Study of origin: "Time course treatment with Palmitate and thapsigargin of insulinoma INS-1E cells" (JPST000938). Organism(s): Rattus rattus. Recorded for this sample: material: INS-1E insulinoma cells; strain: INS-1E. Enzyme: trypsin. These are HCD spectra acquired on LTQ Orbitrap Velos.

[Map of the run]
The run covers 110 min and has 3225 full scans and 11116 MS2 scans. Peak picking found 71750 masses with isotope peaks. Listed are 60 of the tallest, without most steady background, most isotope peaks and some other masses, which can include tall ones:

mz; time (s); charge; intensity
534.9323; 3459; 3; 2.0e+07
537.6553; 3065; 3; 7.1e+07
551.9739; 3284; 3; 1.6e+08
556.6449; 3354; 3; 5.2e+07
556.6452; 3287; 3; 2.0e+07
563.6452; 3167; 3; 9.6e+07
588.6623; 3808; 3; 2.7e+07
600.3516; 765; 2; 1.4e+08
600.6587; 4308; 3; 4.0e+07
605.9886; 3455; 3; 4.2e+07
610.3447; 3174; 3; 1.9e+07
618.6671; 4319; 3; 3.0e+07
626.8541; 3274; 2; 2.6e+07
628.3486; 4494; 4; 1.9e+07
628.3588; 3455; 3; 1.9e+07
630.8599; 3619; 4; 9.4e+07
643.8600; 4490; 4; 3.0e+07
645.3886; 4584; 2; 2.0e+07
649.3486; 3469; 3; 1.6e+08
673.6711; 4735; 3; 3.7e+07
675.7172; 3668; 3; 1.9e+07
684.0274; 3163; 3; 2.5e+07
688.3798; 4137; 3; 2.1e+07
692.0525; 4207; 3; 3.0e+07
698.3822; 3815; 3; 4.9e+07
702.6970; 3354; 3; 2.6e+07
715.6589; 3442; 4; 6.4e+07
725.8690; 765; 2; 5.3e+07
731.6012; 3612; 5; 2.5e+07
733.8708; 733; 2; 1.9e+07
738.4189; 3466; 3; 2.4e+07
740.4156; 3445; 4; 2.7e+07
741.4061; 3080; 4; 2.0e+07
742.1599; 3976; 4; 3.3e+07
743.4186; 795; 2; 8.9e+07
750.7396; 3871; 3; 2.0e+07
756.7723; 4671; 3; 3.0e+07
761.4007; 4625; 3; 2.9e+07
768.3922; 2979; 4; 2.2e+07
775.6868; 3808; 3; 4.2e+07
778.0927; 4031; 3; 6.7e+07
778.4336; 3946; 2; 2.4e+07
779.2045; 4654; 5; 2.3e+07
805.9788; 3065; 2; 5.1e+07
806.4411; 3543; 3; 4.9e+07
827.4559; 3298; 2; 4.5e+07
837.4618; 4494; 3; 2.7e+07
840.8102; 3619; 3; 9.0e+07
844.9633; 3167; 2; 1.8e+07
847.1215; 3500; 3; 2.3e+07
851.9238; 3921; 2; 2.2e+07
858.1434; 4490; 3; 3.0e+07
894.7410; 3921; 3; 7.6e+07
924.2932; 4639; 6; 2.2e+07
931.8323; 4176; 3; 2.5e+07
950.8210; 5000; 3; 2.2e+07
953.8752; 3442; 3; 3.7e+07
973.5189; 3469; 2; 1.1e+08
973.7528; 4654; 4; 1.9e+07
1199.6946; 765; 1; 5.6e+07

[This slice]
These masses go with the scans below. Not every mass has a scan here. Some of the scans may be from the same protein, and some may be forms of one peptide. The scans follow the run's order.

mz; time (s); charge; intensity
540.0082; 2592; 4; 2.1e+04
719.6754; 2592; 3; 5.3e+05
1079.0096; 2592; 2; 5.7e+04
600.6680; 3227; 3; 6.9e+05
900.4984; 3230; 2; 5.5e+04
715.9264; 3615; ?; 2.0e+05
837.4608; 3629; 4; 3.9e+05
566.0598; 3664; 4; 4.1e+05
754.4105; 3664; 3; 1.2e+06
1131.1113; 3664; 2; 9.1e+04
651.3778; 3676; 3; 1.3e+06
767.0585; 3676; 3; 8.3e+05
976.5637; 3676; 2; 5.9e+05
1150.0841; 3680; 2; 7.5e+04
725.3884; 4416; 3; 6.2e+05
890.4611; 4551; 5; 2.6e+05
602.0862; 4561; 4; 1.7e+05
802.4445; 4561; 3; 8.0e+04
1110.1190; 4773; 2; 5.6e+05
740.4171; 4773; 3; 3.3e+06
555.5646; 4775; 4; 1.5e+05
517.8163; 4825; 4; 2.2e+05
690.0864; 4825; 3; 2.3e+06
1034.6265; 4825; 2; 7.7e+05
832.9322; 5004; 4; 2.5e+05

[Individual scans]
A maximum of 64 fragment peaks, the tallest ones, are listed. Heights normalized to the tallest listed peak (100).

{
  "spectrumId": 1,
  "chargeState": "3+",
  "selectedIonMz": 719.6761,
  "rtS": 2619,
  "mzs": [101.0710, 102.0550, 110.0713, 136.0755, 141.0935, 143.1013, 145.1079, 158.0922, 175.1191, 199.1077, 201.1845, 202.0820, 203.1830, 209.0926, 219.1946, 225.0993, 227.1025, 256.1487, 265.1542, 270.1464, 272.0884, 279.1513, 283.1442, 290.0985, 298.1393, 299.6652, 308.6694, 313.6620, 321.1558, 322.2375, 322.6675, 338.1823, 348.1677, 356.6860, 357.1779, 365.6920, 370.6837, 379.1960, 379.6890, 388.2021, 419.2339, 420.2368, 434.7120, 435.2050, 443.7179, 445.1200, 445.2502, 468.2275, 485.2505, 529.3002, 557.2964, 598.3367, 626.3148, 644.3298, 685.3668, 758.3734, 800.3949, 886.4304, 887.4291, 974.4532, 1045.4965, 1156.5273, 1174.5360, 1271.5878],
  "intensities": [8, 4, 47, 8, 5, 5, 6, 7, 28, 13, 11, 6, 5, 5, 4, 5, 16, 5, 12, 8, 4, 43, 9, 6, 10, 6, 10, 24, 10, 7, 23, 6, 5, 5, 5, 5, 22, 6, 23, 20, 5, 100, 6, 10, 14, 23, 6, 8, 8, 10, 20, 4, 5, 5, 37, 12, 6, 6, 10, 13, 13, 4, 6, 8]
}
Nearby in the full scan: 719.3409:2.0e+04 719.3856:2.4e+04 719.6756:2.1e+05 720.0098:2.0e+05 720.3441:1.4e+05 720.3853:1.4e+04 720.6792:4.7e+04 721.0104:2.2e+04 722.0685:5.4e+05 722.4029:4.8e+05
Suggested sequence: [iTRAQ8plex]-DHSNQPEASSDSIFYR (confidence 0.99)
Ion assignments: immonium Q 101.0710; immonium E 102.0550; immonium H 110.0713; immonium Y 136.0755; y1-NH3 158.0922; y1 175.1191; internal PE-CO 199.1077; internal SN 202.0820; internal PE-H2O 209.0926; internal HS 225.0993; internal PE 227.1025; b2-H2O²⁺ 270.1464; internal SSD-H2O 272.0884; b2²⁺ 279.1513; internal SSD 290.0985; internal PEA 298.1393; y4²⁺ 299.6652; b3-H2O²⁺ 313.6620; y2-NH3 321.1558; b3²⁺ 322.6675; y2 338.1823; b4-H2O²⁺ 370.6837; b4²⁺ 379.6890; b1 420.2368; b5-H2O²⁺ 434.7120; b5-NH3²⁺ 435.2050; b5²⁺ 443.7179; y3-NH3 468.2275; y3 485.2505; a2 529.3002; b2 557.2964; y4 598.3367; b3-H2O 626.3148; b3 644.3298; y5 685.3668; b4 758.3734; y6 800.3949; b5 886.4304; y7 887.4291; y8 974.4532; y9 1045.4965; y10-H2O 1156.5273; y10 1174.5360; y11 1271.5878

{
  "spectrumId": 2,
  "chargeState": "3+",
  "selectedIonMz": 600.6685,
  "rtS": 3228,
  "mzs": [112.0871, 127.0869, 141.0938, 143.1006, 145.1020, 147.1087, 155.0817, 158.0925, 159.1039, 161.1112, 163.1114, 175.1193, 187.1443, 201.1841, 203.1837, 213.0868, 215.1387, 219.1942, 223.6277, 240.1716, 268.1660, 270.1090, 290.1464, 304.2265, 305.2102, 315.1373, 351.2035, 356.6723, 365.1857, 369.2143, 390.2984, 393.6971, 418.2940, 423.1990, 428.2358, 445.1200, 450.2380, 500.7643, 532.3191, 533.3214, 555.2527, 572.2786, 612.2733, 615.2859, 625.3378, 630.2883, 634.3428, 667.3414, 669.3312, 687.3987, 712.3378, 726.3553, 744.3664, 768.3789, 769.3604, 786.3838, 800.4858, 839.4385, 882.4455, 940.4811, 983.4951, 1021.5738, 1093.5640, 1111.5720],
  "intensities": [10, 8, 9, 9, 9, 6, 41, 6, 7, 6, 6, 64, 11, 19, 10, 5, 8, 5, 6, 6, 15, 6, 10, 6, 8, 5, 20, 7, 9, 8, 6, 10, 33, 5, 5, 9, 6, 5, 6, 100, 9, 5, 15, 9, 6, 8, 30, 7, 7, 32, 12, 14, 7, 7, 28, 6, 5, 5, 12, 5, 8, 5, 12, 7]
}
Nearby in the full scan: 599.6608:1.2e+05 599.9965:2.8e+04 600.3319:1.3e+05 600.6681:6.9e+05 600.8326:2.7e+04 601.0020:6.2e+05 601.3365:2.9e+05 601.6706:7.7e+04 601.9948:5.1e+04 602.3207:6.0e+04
Suggested sequence: [iTRAQ8plex]-LDPGLTLGPGERDR (confidence 0.99)
Ion assignments: immonium R-NH3 112.0871; internal PG-CO 127.0869; internal PG 155.0817; y1-NH3 158.0925; y1 175.1193; internal LT-CO 187.1443; internal DP 213.0868; internal LT 215.1387; y3²⁺ 223.6277; internal PGL 268.1660; internal DPG 270.1090; y2 290.1464; tag ion 305.2102; y6-NH3²⁺ 356.6723; y6²⁺ 365.1857; internal PGLT 369.2143; a1 390.2984; y7²⁺ 393.6971; b1 418.2940; y3-H2O 428.2358; y8²⁺ 450.2380; y9²⁺ 500.7643; b2 533.3214; internal PGERD 555.2527; y5-NH3 615.2859; y12-H2O²⁺ 625.3378; y12²⁺ 634.3428; b4 687.3987; y6-NH3 712.3378; y7-H2O 768.3789; y7-NH3 769.3604; y7 786.3838; b5 800.4858; y8-NH3 882.4455; y9-NH3 983.4951

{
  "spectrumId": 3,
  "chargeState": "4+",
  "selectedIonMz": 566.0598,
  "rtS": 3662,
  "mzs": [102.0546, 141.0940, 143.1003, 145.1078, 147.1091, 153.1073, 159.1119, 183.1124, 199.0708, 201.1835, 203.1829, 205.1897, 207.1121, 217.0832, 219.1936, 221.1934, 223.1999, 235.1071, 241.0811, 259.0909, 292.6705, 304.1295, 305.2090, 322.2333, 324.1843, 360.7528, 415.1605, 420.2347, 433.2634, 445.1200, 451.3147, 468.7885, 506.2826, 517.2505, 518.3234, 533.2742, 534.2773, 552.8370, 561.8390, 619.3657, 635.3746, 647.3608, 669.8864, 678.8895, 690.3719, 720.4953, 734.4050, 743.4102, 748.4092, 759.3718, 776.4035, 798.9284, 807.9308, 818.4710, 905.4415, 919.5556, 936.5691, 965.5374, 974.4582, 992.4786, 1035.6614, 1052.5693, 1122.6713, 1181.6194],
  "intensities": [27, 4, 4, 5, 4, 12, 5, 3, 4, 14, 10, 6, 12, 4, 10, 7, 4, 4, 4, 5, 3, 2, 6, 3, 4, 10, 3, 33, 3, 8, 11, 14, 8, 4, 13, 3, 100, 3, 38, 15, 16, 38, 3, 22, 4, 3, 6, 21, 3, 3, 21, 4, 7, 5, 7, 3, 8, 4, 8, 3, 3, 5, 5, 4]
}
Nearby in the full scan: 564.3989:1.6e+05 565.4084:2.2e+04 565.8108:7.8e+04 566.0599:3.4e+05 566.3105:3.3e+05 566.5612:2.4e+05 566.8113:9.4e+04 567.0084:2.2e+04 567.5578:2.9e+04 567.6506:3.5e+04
Suggested sequence: [iTRAQ8plex]-DNLEESFSVSELRK[iTRAQ8plex] (confidence 0.99)
Ion assignments: immonium E 102.0546; internal ES-H2O 199.0708; internal SF-CO 207.1121; internal ES 217.0832; internal SF 235.1071; internal EE-H2O 241.0811; internal EE 259.0909; tag ion 305.2090; y3²⁺ 360.7528; b1 420.2347; y1 451.3147; y5²⁺ 468.7885; a2 506.2826; b2-NH3 517.2505; y6²⁺ 518.3234; b2 534.2773; y7-H2O²⁺ 552.8370; y7²⁺ 561.8390; a3 619.3657; y8²⁺ 635.3746; b3 647.3608; y9-H2O²⁺ 669.8864; y9²⁺ 678.8895; y3 720.4953; y10-H2O²⁺ 734.4050; y10²⁺ 743.4102; a4 748.4092; b4-NH3 759.3718; b4 776.4035; y11-H2O²⁺ 798.9284; y11²⁺ 807.9308; b5 905.4415; y5-NH3 919.5556; y5 936.5691; b6-H2O 974.4582; b6 992.4786; y7 1122.6713

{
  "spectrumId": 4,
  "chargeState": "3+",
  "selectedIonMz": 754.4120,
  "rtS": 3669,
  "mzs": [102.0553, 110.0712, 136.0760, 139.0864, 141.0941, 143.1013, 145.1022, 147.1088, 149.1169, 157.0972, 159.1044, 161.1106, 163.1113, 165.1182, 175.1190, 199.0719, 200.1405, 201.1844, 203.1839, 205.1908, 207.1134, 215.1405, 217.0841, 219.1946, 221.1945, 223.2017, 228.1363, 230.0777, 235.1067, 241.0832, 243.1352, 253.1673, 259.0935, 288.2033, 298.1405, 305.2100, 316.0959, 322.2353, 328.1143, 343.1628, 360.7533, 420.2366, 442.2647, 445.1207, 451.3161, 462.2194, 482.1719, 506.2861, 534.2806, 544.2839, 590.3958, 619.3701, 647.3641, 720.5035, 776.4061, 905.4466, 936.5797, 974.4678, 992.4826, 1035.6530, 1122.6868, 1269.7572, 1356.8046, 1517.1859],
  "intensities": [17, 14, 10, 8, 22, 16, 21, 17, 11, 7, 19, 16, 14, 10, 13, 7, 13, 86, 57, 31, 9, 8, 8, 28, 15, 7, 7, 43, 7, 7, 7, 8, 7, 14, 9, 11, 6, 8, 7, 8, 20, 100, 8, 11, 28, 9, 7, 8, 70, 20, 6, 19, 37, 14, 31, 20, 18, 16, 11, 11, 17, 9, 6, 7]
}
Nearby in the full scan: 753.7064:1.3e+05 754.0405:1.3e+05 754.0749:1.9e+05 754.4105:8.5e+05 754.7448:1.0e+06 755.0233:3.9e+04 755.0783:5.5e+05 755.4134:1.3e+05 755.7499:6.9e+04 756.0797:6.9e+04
Same neutral mass as scan 3, at another charge and at about the same time. The peaks in common include scan 3's b4, b5, b6, y1, y3, y3²⁺, y5 and y7.
Suggested sequence: [iTRAQ8plex]-DNLEESFSVSELRK[iTRAQ8plex] (confidence 0.99)
Ion assignments: immonium E 102.0553; tag ion 305.2100; y3²⁺ 360.7533; b1 420.2366; y1 451.3161; a2 506.2861; b2 534.2806; y2-NH3 590.3958; a3 619.3701; b3 647.3641; y3 720.5035; b4 776.4061; b5 905.4466; y5 936.5797; b6-H2O 974.4678; b6 992.4826; y6 1035.6530; y7 1122.6868; y8 1269.7572

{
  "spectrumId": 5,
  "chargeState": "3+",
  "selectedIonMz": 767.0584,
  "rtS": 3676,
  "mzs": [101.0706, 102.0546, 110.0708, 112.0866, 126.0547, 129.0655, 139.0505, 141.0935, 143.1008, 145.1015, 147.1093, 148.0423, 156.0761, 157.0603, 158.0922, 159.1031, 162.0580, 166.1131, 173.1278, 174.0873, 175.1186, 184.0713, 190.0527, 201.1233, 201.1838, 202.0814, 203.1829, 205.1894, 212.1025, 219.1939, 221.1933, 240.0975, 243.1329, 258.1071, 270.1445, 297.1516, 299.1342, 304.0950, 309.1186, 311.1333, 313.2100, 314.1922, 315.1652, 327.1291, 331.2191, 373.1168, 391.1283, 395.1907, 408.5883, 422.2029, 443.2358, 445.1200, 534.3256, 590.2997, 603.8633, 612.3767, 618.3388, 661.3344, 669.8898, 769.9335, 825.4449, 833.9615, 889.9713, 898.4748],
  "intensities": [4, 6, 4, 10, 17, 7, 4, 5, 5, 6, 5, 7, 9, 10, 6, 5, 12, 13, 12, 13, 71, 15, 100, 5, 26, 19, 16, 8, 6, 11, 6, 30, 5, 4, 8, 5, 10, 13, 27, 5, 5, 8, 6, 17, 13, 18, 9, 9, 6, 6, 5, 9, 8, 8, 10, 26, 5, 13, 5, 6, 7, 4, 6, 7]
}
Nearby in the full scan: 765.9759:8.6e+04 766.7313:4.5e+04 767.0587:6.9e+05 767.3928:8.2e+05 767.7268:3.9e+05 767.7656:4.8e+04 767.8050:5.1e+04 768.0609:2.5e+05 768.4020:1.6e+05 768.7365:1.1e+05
Suggested sequence: [Acetyl]-M[Oxidation]NSLEQAEDLK[iTRAQ8plex]AFERR (confidence 0.99)
Ion assignments: immonium Q 101.0706; immonium E 102.0546; immonium R-NH3 112.0866; y1-NH3 158.0922; a1 162.0580; y2²⁺ 166.1131; internal SL-CO 173.1278; internal NS-CO 174.0873; y1 175.1186; internal NS-H2O 184.0713; b1 190.0527; internal SL 201.1233; internal NS 202.0814; b2-CH4SO 240.0975; internal LE 243.1329; internal EQ 258.1071; internal NSL-H2O 297.1516; b2 304.0950; y2-H2O 313.2100; y2-NH3 314.1922; internal NSL 315.1652; b3-CH4SO 327.1291; y2 331.2191; b3-H2O 373.1168; b3 391.1283; y3-NH3 443.2358; y4-NH3 590.2997; y7-NH3²⁺ 603.8633; y7²⁺ 612.3767; y5-NH3 661.3344; y8²⁺ 669.8898; y10²⁺ 769.9335; y11-NH3²⁺ 825.4449; y11²⁺ 833.9615; y12-NH3²⁺ 889.9713; y12²⁺ 898.4748

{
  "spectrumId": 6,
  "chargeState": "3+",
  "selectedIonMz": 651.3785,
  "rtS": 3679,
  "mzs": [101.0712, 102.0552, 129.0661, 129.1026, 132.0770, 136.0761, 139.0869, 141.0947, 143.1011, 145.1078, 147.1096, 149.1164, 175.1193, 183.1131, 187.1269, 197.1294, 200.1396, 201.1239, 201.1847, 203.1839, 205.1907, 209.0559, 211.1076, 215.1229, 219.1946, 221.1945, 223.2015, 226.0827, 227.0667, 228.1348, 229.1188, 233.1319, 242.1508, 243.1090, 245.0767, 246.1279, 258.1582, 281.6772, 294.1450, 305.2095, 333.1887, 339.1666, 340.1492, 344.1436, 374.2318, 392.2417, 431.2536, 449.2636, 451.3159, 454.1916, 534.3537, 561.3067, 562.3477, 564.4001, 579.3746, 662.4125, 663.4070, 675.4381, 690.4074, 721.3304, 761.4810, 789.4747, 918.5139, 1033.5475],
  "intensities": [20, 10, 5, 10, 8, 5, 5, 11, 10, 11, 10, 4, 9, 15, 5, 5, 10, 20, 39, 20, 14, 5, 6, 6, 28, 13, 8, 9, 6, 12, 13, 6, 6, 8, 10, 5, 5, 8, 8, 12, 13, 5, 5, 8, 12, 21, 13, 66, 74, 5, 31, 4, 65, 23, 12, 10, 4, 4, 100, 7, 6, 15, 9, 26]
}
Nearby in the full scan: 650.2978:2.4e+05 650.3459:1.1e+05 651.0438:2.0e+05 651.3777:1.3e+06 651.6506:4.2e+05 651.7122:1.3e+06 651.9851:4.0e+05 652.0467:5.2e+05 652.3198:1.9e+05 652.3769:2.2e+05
Suggested sequence: [iTRAQ8plex]-SGLQVEDLNQLK[iTRAQ8plex] (confidence 0.99)
Ion assignments: immonium Q 101.0712; immonium E 102.0552; internal QV-CO 200.1396; internal VE-CO 201.1239; internal VE-H2O 211.1076; internal ED-H2O 227.0667; internal QV 228.1348; internal VE 229.1188; internal LQ 242.1508; internal NQ 243.1090; internal ED 245.0767; tag ion 305.2095; internal VED 344.1436; b1 392.2417; b2-H2O 431.2536; b2 449.2636; y1 451.3159; a3 534.3537; b3 562.3477; y2 564.4001; a4 662.4125; a4 isotope 663.4070; y3-NH3 675.4381; b4 690.4074; a5 761.4810; b5 789.4747; b6 918.5139; b7 1033.5475

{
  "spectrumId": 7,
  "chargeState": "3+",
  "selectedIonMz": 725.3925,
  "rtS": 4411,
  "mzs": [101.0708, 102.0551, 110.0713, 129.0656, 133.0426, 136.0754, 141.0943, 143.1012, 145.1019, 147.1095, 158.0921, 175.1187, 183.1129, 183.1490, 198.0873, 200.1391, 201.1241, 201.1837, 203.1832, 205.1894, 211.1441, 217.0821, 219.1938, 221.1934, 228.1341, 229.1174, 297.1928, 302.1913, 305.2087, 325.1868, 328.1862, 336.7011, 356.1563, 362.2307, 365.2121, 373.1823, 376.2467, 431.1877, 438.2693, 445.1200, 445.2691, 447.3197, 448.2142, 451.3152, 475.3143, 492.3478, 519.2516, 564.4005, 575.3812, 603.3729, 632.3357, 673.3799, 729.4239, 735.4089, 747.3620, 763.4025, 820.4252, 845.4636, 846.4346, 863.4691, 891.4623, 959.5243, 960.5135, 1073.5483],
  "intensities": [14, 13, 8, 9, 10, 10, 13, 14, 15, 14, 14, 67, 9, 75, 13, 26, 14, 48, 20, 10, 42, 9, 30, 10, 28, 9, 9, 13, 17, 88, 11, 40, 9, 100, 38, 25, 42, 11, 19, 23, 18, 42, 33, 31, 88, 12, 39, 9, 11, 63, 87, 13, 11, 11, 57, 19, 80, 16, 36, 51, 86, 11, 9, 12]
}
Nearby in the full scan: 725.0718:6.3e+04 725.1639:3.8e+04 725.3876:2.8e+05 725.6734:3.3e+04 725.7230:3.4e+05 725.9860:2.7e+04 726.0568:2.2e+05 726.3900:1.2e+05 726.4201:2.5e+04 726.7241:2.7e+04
Suggested sequence: [iTRAQ8plex]-GLQC[Carbamidomethyl]GAPLNLVDLAGSER (confidence 0.90)
Ion assignments: immonium Q 101.0708; immonium E 102.0551; internal GA 129.0656; immonium C(cam) 133.0426; y1-NH3 158.0921; y1 175.1187; internal PL-CO 183.1490; internal LN-CO 200.1391; internal DL-CO 201.1241; internal PL 211.1441; internal SE 217.0821; internal LN 228.1341; internal DL 229.1174; tag ion 305.2087; internal PLN 325.1868; internal LVD 328.1862; b1 362.2307; y3-H2O 373.1823; y4-NH3 431.1877; internal PLNL 438.2693; a2 447.3197; y4 448.2142; b2 475.3143; y5 519.2516; a3 575.3812; b3 603.3729; y6 632.3357; a4 735.4089; y7 747.3620; b4 763.4025; b5 820.4252; y8 846.4346; a6 863.4691; b6 891.4623; y9 959.5243; y9 isotope 960.5135; y10 1073.5483

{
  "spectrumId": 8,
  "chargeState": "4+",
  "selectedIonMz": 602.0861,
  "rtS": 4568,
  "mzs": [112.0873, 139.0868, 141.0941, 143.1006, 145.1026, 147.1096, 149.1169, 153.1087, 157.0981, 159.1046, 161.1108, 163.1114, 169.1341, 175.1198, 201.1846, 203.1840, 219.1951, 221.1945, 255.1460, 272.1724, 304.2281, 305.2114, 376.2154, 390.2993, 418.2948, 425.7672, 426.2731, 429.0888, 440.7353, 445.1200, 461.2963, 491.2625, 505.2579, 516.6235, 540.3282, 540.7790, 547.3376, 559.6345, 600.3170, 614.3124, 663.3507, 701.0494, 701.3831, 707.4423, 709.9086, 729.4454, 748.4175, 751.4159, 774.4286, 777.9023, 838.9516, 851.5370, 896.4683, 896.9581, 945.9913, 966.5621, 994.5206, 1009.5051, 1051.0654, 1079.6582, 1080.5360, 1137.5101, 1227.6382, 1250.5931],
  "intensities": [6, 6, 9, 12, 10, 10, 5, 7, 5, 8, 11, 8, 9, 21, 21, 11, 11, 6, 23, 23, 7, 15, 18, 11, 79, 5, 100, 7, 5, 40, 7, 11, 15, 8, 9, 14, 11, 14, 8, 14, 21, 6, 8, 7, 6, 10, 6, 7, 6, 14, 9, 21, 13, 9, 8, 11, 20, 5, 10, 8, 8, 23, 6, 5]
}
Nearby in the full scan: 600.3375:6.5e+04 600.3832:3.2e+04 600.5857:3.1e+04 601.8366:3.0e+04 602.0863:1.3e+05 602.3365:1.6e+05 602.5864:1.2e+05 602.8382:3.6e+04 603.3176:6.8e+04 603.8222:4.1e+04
Suggested sequence: [iTRAQ8plex]-LPVDEEAFVIDFK[iTRAQ8plex]PR with a sodium ion in place of a proton (+21.982 Da) (unlocalised) (confidence 0.90)
Ion assignments: immonium R-NH3 112.0873; y1 175.1198; y2-NH3 255.1460; y2 272.1724; tag ion 305.2114; a1 390.2993; b1 418.2948; y4²⁺ 426.2731; y10³⁺ 516.6235; y6²⁺ 540.3282; y11³⁺ 559.6345; y14³⁺ 663.3507; b4 729.4454; y10²⁺ 774.4286; y11²⁺ 838.9516; y4 851.5370; y12²⁺ 896.4683; y12²⁺ isotope 896.9581; y13²⁺ 945.9913; y5 966.5621; y14²⁺ 994.5206; b6 1009.5051; y6 1079.6582; b7 1080.5360; b8 1227.6382

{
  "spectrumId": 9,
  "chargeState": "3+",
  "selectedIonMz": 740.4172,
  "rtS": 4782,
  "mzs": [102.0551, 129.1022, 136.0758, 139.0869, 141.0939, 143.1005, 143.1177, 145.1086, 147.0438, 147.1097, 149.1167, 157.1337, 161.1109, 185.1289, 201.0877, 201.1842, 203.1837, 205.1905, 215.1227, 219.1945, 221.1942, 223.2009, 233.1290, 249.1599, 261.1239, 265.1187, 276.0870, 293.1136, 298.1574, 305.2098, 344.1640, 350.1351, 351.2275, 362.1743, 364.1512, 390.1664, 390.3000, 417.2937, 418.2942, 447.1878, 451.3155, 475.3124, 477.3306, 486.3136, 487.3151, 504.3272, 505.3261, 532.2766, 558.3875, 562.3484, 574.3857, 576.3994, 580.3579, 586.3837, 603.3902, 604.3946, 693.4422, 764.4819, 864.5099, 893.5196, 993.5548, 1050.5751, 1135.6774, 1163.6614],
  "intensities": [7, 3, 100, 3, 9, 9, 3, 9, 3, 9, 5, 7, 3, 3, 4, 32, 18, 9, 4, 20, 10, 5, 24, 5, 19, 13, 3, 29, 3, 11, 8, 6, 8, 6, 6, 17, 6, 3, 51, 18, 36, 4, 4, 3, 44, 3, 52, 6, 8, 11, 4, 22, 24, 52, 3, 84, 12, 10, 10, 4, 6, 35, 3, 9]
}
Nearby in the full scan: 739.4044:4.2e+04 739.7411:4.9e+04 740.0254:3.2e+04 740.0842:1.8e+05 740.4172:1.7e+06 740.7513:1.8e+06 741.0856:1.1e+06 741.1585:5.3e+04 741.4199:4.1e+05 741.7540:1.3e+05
Suggested sequence: [iTRAQ8plex]-LSVPYEGLYEALEK[iTRAQ8plex] (confidence 0.99)
Ion assignments: immonium E 102.0551; immonium Y 136.0758; internal AL-CO 157.1337; internal AL 185.1289; internal EA 201.0877; internal PY-CO 233.1290; internal PY 261.1239; internal YE-CO 265.1187; internal YE 293.1136; tag ion 305.2098; internal YEG 350.1351; internal YEA 364.1512; internal PYE 390.1664; a1 390.3000; b1 418.2942; internal PYEG 447.1878; y1 451.3155; a2 477.3306; b2-H2O 487.3151; b2 505.3261; y2-H2O 562.3484; a3 576.3994; y2 580.3579; b3-H2O 586.3837; b3 604.3946; y3 693.4422; y4 764.4819; b5 864.5099; y5 893.5196; b6 993.5548; b7 1050.5751; a8 1135.6774; b8 1163.6614

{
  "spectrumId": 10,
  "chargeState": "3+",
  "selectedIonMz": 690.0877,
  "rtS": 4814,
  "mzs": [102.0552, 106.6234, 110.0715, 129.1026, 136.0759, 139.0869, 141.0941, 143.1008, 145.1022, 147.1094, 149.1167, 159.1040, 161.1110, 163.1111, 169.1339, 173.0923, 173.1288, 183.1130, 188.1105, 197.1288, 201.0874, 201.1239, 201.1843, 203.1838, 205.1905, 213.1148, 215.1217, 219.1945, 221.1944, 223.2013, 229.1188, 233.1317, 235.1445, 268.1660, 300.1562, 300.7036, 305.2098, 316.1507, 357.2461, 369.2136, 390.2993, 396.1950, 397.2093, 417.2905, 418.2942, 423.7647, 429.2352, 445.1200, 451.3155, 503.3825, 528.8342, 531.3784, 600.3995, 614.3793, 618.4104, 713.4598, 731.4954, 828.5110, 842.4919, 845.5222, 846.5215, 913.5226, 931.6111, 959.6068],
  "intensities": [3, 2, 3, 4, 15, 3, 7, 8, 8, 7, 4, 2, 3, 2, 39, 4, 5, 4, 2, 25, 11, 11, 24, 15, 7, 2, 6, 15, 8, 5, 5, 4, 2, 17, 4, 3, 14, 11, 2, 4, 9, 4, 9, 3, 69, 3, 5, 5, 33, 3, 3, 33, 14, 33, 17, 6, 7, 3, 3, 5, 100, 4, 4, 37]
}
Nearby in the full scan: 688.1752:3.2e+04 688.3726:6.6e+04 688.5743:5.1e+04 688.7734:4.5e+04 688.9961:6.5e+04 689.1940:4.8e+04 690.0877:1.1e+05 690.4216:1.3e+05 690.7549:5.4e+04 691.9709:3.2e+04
Suggested sequence: [iTRAQ8plex]-IISLDLPVAEVYK[iTRAQ8plex] (confidence 0.99)
Ion assignments: immonium E 102.0552; immonium Y 136.0759; internal PV-CO 169.1339; internal AE-CO 173.0923; internal IS-CO 173.1288; internal IS-H2O 183.1130; internal PV 197.1288; internal AE 201.0874; internal IS 201.1239; internal LD 229.1188; internal PVA 268.1660; internal VAE 300.1562; tag ion 305.2098; internal SLD 316.1507; a1 390.2993; internal PVAE 397.2093; b1 418.2942; internal ISLD 429.2352; y1 451.3155; a2 503.3825; b2 531.3784; b3-H2O 600.3995; y2 614.3793; b3 618.4104; b4 731.4954; b5-H2O 828.5110; y4 842.4919; b5 846.5215; y5 913.5226; a6 931.6111; b6 959.6068

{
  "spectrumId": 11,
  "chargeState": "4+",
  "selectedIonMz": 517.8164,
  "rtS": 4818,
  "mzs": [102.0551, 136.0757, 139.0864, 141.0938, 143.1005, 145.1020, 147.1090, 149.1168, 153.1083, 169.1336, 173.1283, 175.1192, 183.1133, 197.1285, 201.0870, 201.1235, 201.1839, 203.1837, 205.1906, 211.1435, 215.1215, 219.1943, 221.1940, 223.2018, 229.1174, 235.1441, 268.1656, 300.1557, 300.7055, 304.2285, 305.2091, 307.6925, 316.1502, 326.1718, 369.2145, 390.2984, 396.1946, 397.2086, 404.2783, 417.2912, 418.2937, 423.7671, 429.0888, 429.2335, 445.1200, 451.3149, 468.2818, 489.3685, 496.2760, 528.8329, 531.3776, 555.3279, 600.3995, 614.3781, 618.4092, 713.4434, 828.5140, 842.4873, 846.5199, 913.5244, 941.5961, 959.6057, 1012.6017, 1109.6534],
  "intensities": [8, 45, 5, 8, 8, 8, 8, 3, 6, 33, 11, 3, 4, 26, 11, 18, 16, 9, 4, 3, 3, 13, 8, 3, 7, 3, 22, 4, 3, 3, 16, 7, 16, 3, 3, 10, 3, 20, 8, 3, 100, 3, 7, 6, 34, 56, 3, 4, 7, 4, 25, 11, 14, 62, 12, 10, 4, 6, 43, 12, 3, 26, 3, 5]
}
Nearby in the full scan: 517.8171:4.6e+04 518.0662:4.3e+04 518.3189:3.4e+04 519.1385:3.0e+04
Same neutral mass as scan 10, in a different charge state and at about the same time. Shared peaks include scan 10's b2, b3, b5, b6, y1, y2, y4 and y5.
Suggested sequence: [iTRAQ8plex]-IISLDLPVAEVYK[iTRAQ8plex] (confidence 0.99)
Ion assignments: immonium E 102.0551; immonium Y 136.0757; internal PV-CO 169.1336; internal IS-CO 173.1283; internal IS-H2O 183.1133; internal PV 197.1285; internal AE 201.0870; internal IS 201.1235; internal LP 211.1435; internal LD 229.1174; internal PVA 268.1656; internal VAE 300.1557; tag ion 305.2091; y2²⁺ 307.6925; internal SLD 316.1502; internal DLP 326.1718; a1 390.2984; internal PVAE 397.2086; b1 418.2937; internal ISLD 429.2335; y1 451.3149; internal PVAEV 496.2760; b2 531.3776; y7²⁺ 555.3279; b3-H2O 600.3995; y2 614.3781; b3 618.4092; y3 713.4434; b5-H2O 828.5140; y4 842.4873; b5 846.5199; y5 913.5244; b6-H2O 941.5961; b6 959.6057; y6 1012.6017; y7 1109.6534

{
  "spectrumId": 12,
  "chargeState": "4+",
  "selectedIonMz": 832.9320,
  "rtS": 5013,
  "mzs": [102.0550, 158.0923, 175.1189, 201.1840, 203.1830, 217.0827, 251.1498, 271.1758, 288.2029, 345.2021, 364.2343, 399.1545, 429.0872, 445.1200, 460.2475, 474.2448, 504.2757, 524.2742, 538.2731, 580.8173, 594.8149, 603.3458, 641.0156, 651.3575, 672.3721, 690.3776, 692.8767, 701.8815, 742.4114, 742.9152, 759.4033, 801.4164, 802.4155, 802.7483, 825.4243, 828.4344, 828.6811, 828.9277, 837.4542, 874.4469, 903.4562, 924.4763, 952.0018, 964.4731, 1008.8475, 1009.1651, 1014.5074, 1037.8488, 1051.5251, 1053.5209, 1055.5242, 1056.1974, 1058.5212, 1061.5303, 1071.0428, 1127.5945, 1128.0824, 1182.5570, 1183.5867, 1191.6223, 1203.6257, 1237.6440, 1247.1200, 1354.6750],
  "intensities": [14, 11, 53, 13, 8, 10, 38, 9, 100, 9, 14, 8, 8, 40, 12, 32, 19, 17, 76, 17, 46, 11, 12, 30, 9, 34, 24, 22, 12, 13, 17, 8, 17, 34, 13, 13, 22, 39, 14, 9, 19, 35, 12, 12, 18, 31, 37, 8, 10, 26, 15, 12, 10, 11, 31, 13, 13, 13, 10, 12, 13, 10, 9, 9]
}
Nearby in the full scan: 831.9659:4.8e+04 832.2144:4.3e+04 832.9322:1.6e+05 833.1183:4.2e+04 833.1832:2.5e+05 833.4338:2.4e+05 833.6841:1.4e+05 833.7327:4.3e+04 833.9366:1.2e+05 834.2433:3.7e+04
Suggested sequence: [iTRAQ8plex]-NNREEQIITVFRDNLEESFSVSELR (confidence 0.99)
Ion assignments: immonium E 102.0550; y1-NH3 158.0923; y1 175.1189; internal ES 217.0827; y2-NH3 271.1758; y2 288.2029; b3²⁺ 345.2021; b5²⁺ 474.2448; y4 504.2757; b6²⁺ 538.2731; b7²⁺ 594.8149; y5 603.3458; b8²⁺ 651.3575; b3-NH3 672.3721; y6 690.3776; b9-H2O²⁺ 692.8767; b9²⁺ 701.8815; b10-H2O²⁺ 742.4114; b10-H2O²⁺ isotope 742.9152; b16³⁺ 759.4033; b4-NH3 801.4164; b17³⁺ 802.4155; b17³⁺ isotope 802.7483; prec-H2O⁴⁺ 828.4344; prec-NH3⁴⁺ 828.6811; prec-NH3⁴⁺ isotope 828.9277; y7 837.4542; y8 924.4763; b13-NH3²⁺ 952.0018; y17²⁺ 1014.5074; y9 1053.5209; b6-NH3 1058.5212; y18²⁺ 1071.0428; y19²⁺ 1127.5945; y19²⁺ isotope 1128.0824; y10 1182.5570; y20²⁺ 1191.6223; b18-H2O²⁺ 1237.6440; y21-H2O²⁺ 1247.1200; b20-H2O²⁺ 1354.6750

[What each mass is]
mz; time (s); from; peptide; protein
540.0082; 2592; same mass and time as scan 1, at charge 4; [iTRAQ8plex]-DHSNQPEASSDSIFYR; C9h6orf132
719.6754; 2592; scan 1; [iTRAQ8plex]-DHSNQPEASSDSIFYR; C9h6orf132
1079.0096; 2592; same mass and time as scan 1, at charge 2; [iTRAQ8plex]-DHSNQPEASSDSIFYR; C9h6orf132
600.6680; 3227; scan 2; [iTRAQ8plex]-LDPGLTLGPGERDR; Kifc1
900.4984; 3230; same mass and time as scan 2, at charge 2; [iTRAQ8plex]-LDPGLTLGPGERDR; Kifc1
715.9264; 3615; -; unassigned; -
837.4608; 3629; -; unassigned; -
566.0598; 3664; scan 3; [iTRAQ8plex]-DNLEESFSVSELRK[iTRAQ8plex]; Lactb2
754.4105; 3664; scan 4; [iTRAQ8plex]-DNLEESFSVSELRK[iTRAQ8plex]; Lactb2
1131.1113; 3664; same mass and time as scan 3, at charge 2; [iTRAQ8plex]-DNLEESFSVSELRK[iTRAQ8plex]; Lactb2
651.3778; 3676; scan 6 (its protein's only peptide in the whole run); [iTRAQ8plex]-SGLQVEDLNQLK[iTRAQ8plex]; Fpgs (rests on one peptide)
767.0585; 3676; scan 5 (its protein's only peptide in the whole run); [Acetyl]-M[Oxidation]NSLEQAEDLK[iTRAQ8plex]AFERR; Nuclear envelope phosphatase-regulatory subunit 1 (A6KDA6) (rests on one peptide)
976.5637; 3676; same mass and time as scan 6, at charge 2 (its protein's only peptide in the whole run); [iTRAQ8plex]-SGLQVEDLNQLK[iTRAQ8plex]; Fpgs (rests on one peptide)
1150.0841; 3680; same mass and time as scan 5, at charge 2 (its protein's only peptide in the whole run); [Acetyl]-M[Oxidation]NSLEQAEDLK[iTRAQ8plex]AFERR; Nuclear envelope phosphatase-regulatory subunit 1 (A6KDA6) (rests on one peptide)
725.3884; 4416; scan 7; [iTRAQ8plex]-GLQC[Carbamidomethyl]GAPLNLVDLAGSER; Kifc1
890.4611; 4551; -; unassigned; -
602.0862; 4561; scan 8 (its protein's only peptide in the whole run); [iTRAQ8plex]-LPVDEEAFVIDFK[iTRAQ8plex]PR with a sodium ion in place of a proton (+21.982 Da); the site is not settled; Pam (rests on one peptide)
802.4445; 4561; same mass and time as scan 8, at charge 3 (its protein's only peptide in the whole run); [iTRAQ8plex]-LPVDEEAFVIDFK[iTRAQ8plex]PR plus a sodium ion in place of a proton (+21.982 Da), site not determined; Pam (rests on one peptide)
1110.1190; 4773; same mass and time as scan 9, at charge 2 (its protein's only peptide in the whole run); [iTRAQ8plex]-LSVPYEGLYEALEK[iTRAQ8plex]; Pcsk1 (rests on one peptide)
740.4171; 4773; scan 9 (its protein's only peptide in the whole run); [iTRAQ8plex]-LSVPYEGLYEALEK[iTRAQ8plex]; Pcsk1 (rests on one peptide)
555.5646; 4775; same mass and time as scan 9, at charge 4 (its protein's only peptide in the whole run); [iTRAQ8plex]-LSVPYEGLYEALEK[iTRAQ8plex]; Pcsk1 (rests on one peptide)
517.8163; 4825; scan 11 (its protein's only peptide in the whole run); [iTRAQ8plex]-IISLDLPVAEVYK[iTRAQ8plex]; Ubr4 (rests on one peptide)
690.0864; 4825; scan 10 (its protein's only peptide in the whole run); [iTRAQ8plex]-IISLDLPVAEVYK[iTRAQ8plex]; Ubr4 (rests on one peptide)
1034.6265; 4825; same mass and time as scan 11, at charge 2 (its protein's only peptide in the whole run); [iTRAQ8plex]-IISLDLPVAEVYK[iTRAQ8plex]; Ubr4 (rests on one peptide)
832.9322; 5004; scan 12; [iTRAQ8plex]-NNREEQIITVFRDNLEESFSVSELR; Lactb2

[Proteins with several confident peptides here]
- Scans 2 and 7: 2 peptides of Kinesin-like protein KIFC1 (Kifc1, Q5XI63, Rattus norvegicus). These scans cover residues 574-605 of its 693 residues.
- Scans 3, 4 and 12: 2 peptides of Endoribonuclease LACTB2 (Lactb2, Q561R9, Rattus norvegicus). These scans cover residues 218-243 of its 288 residues.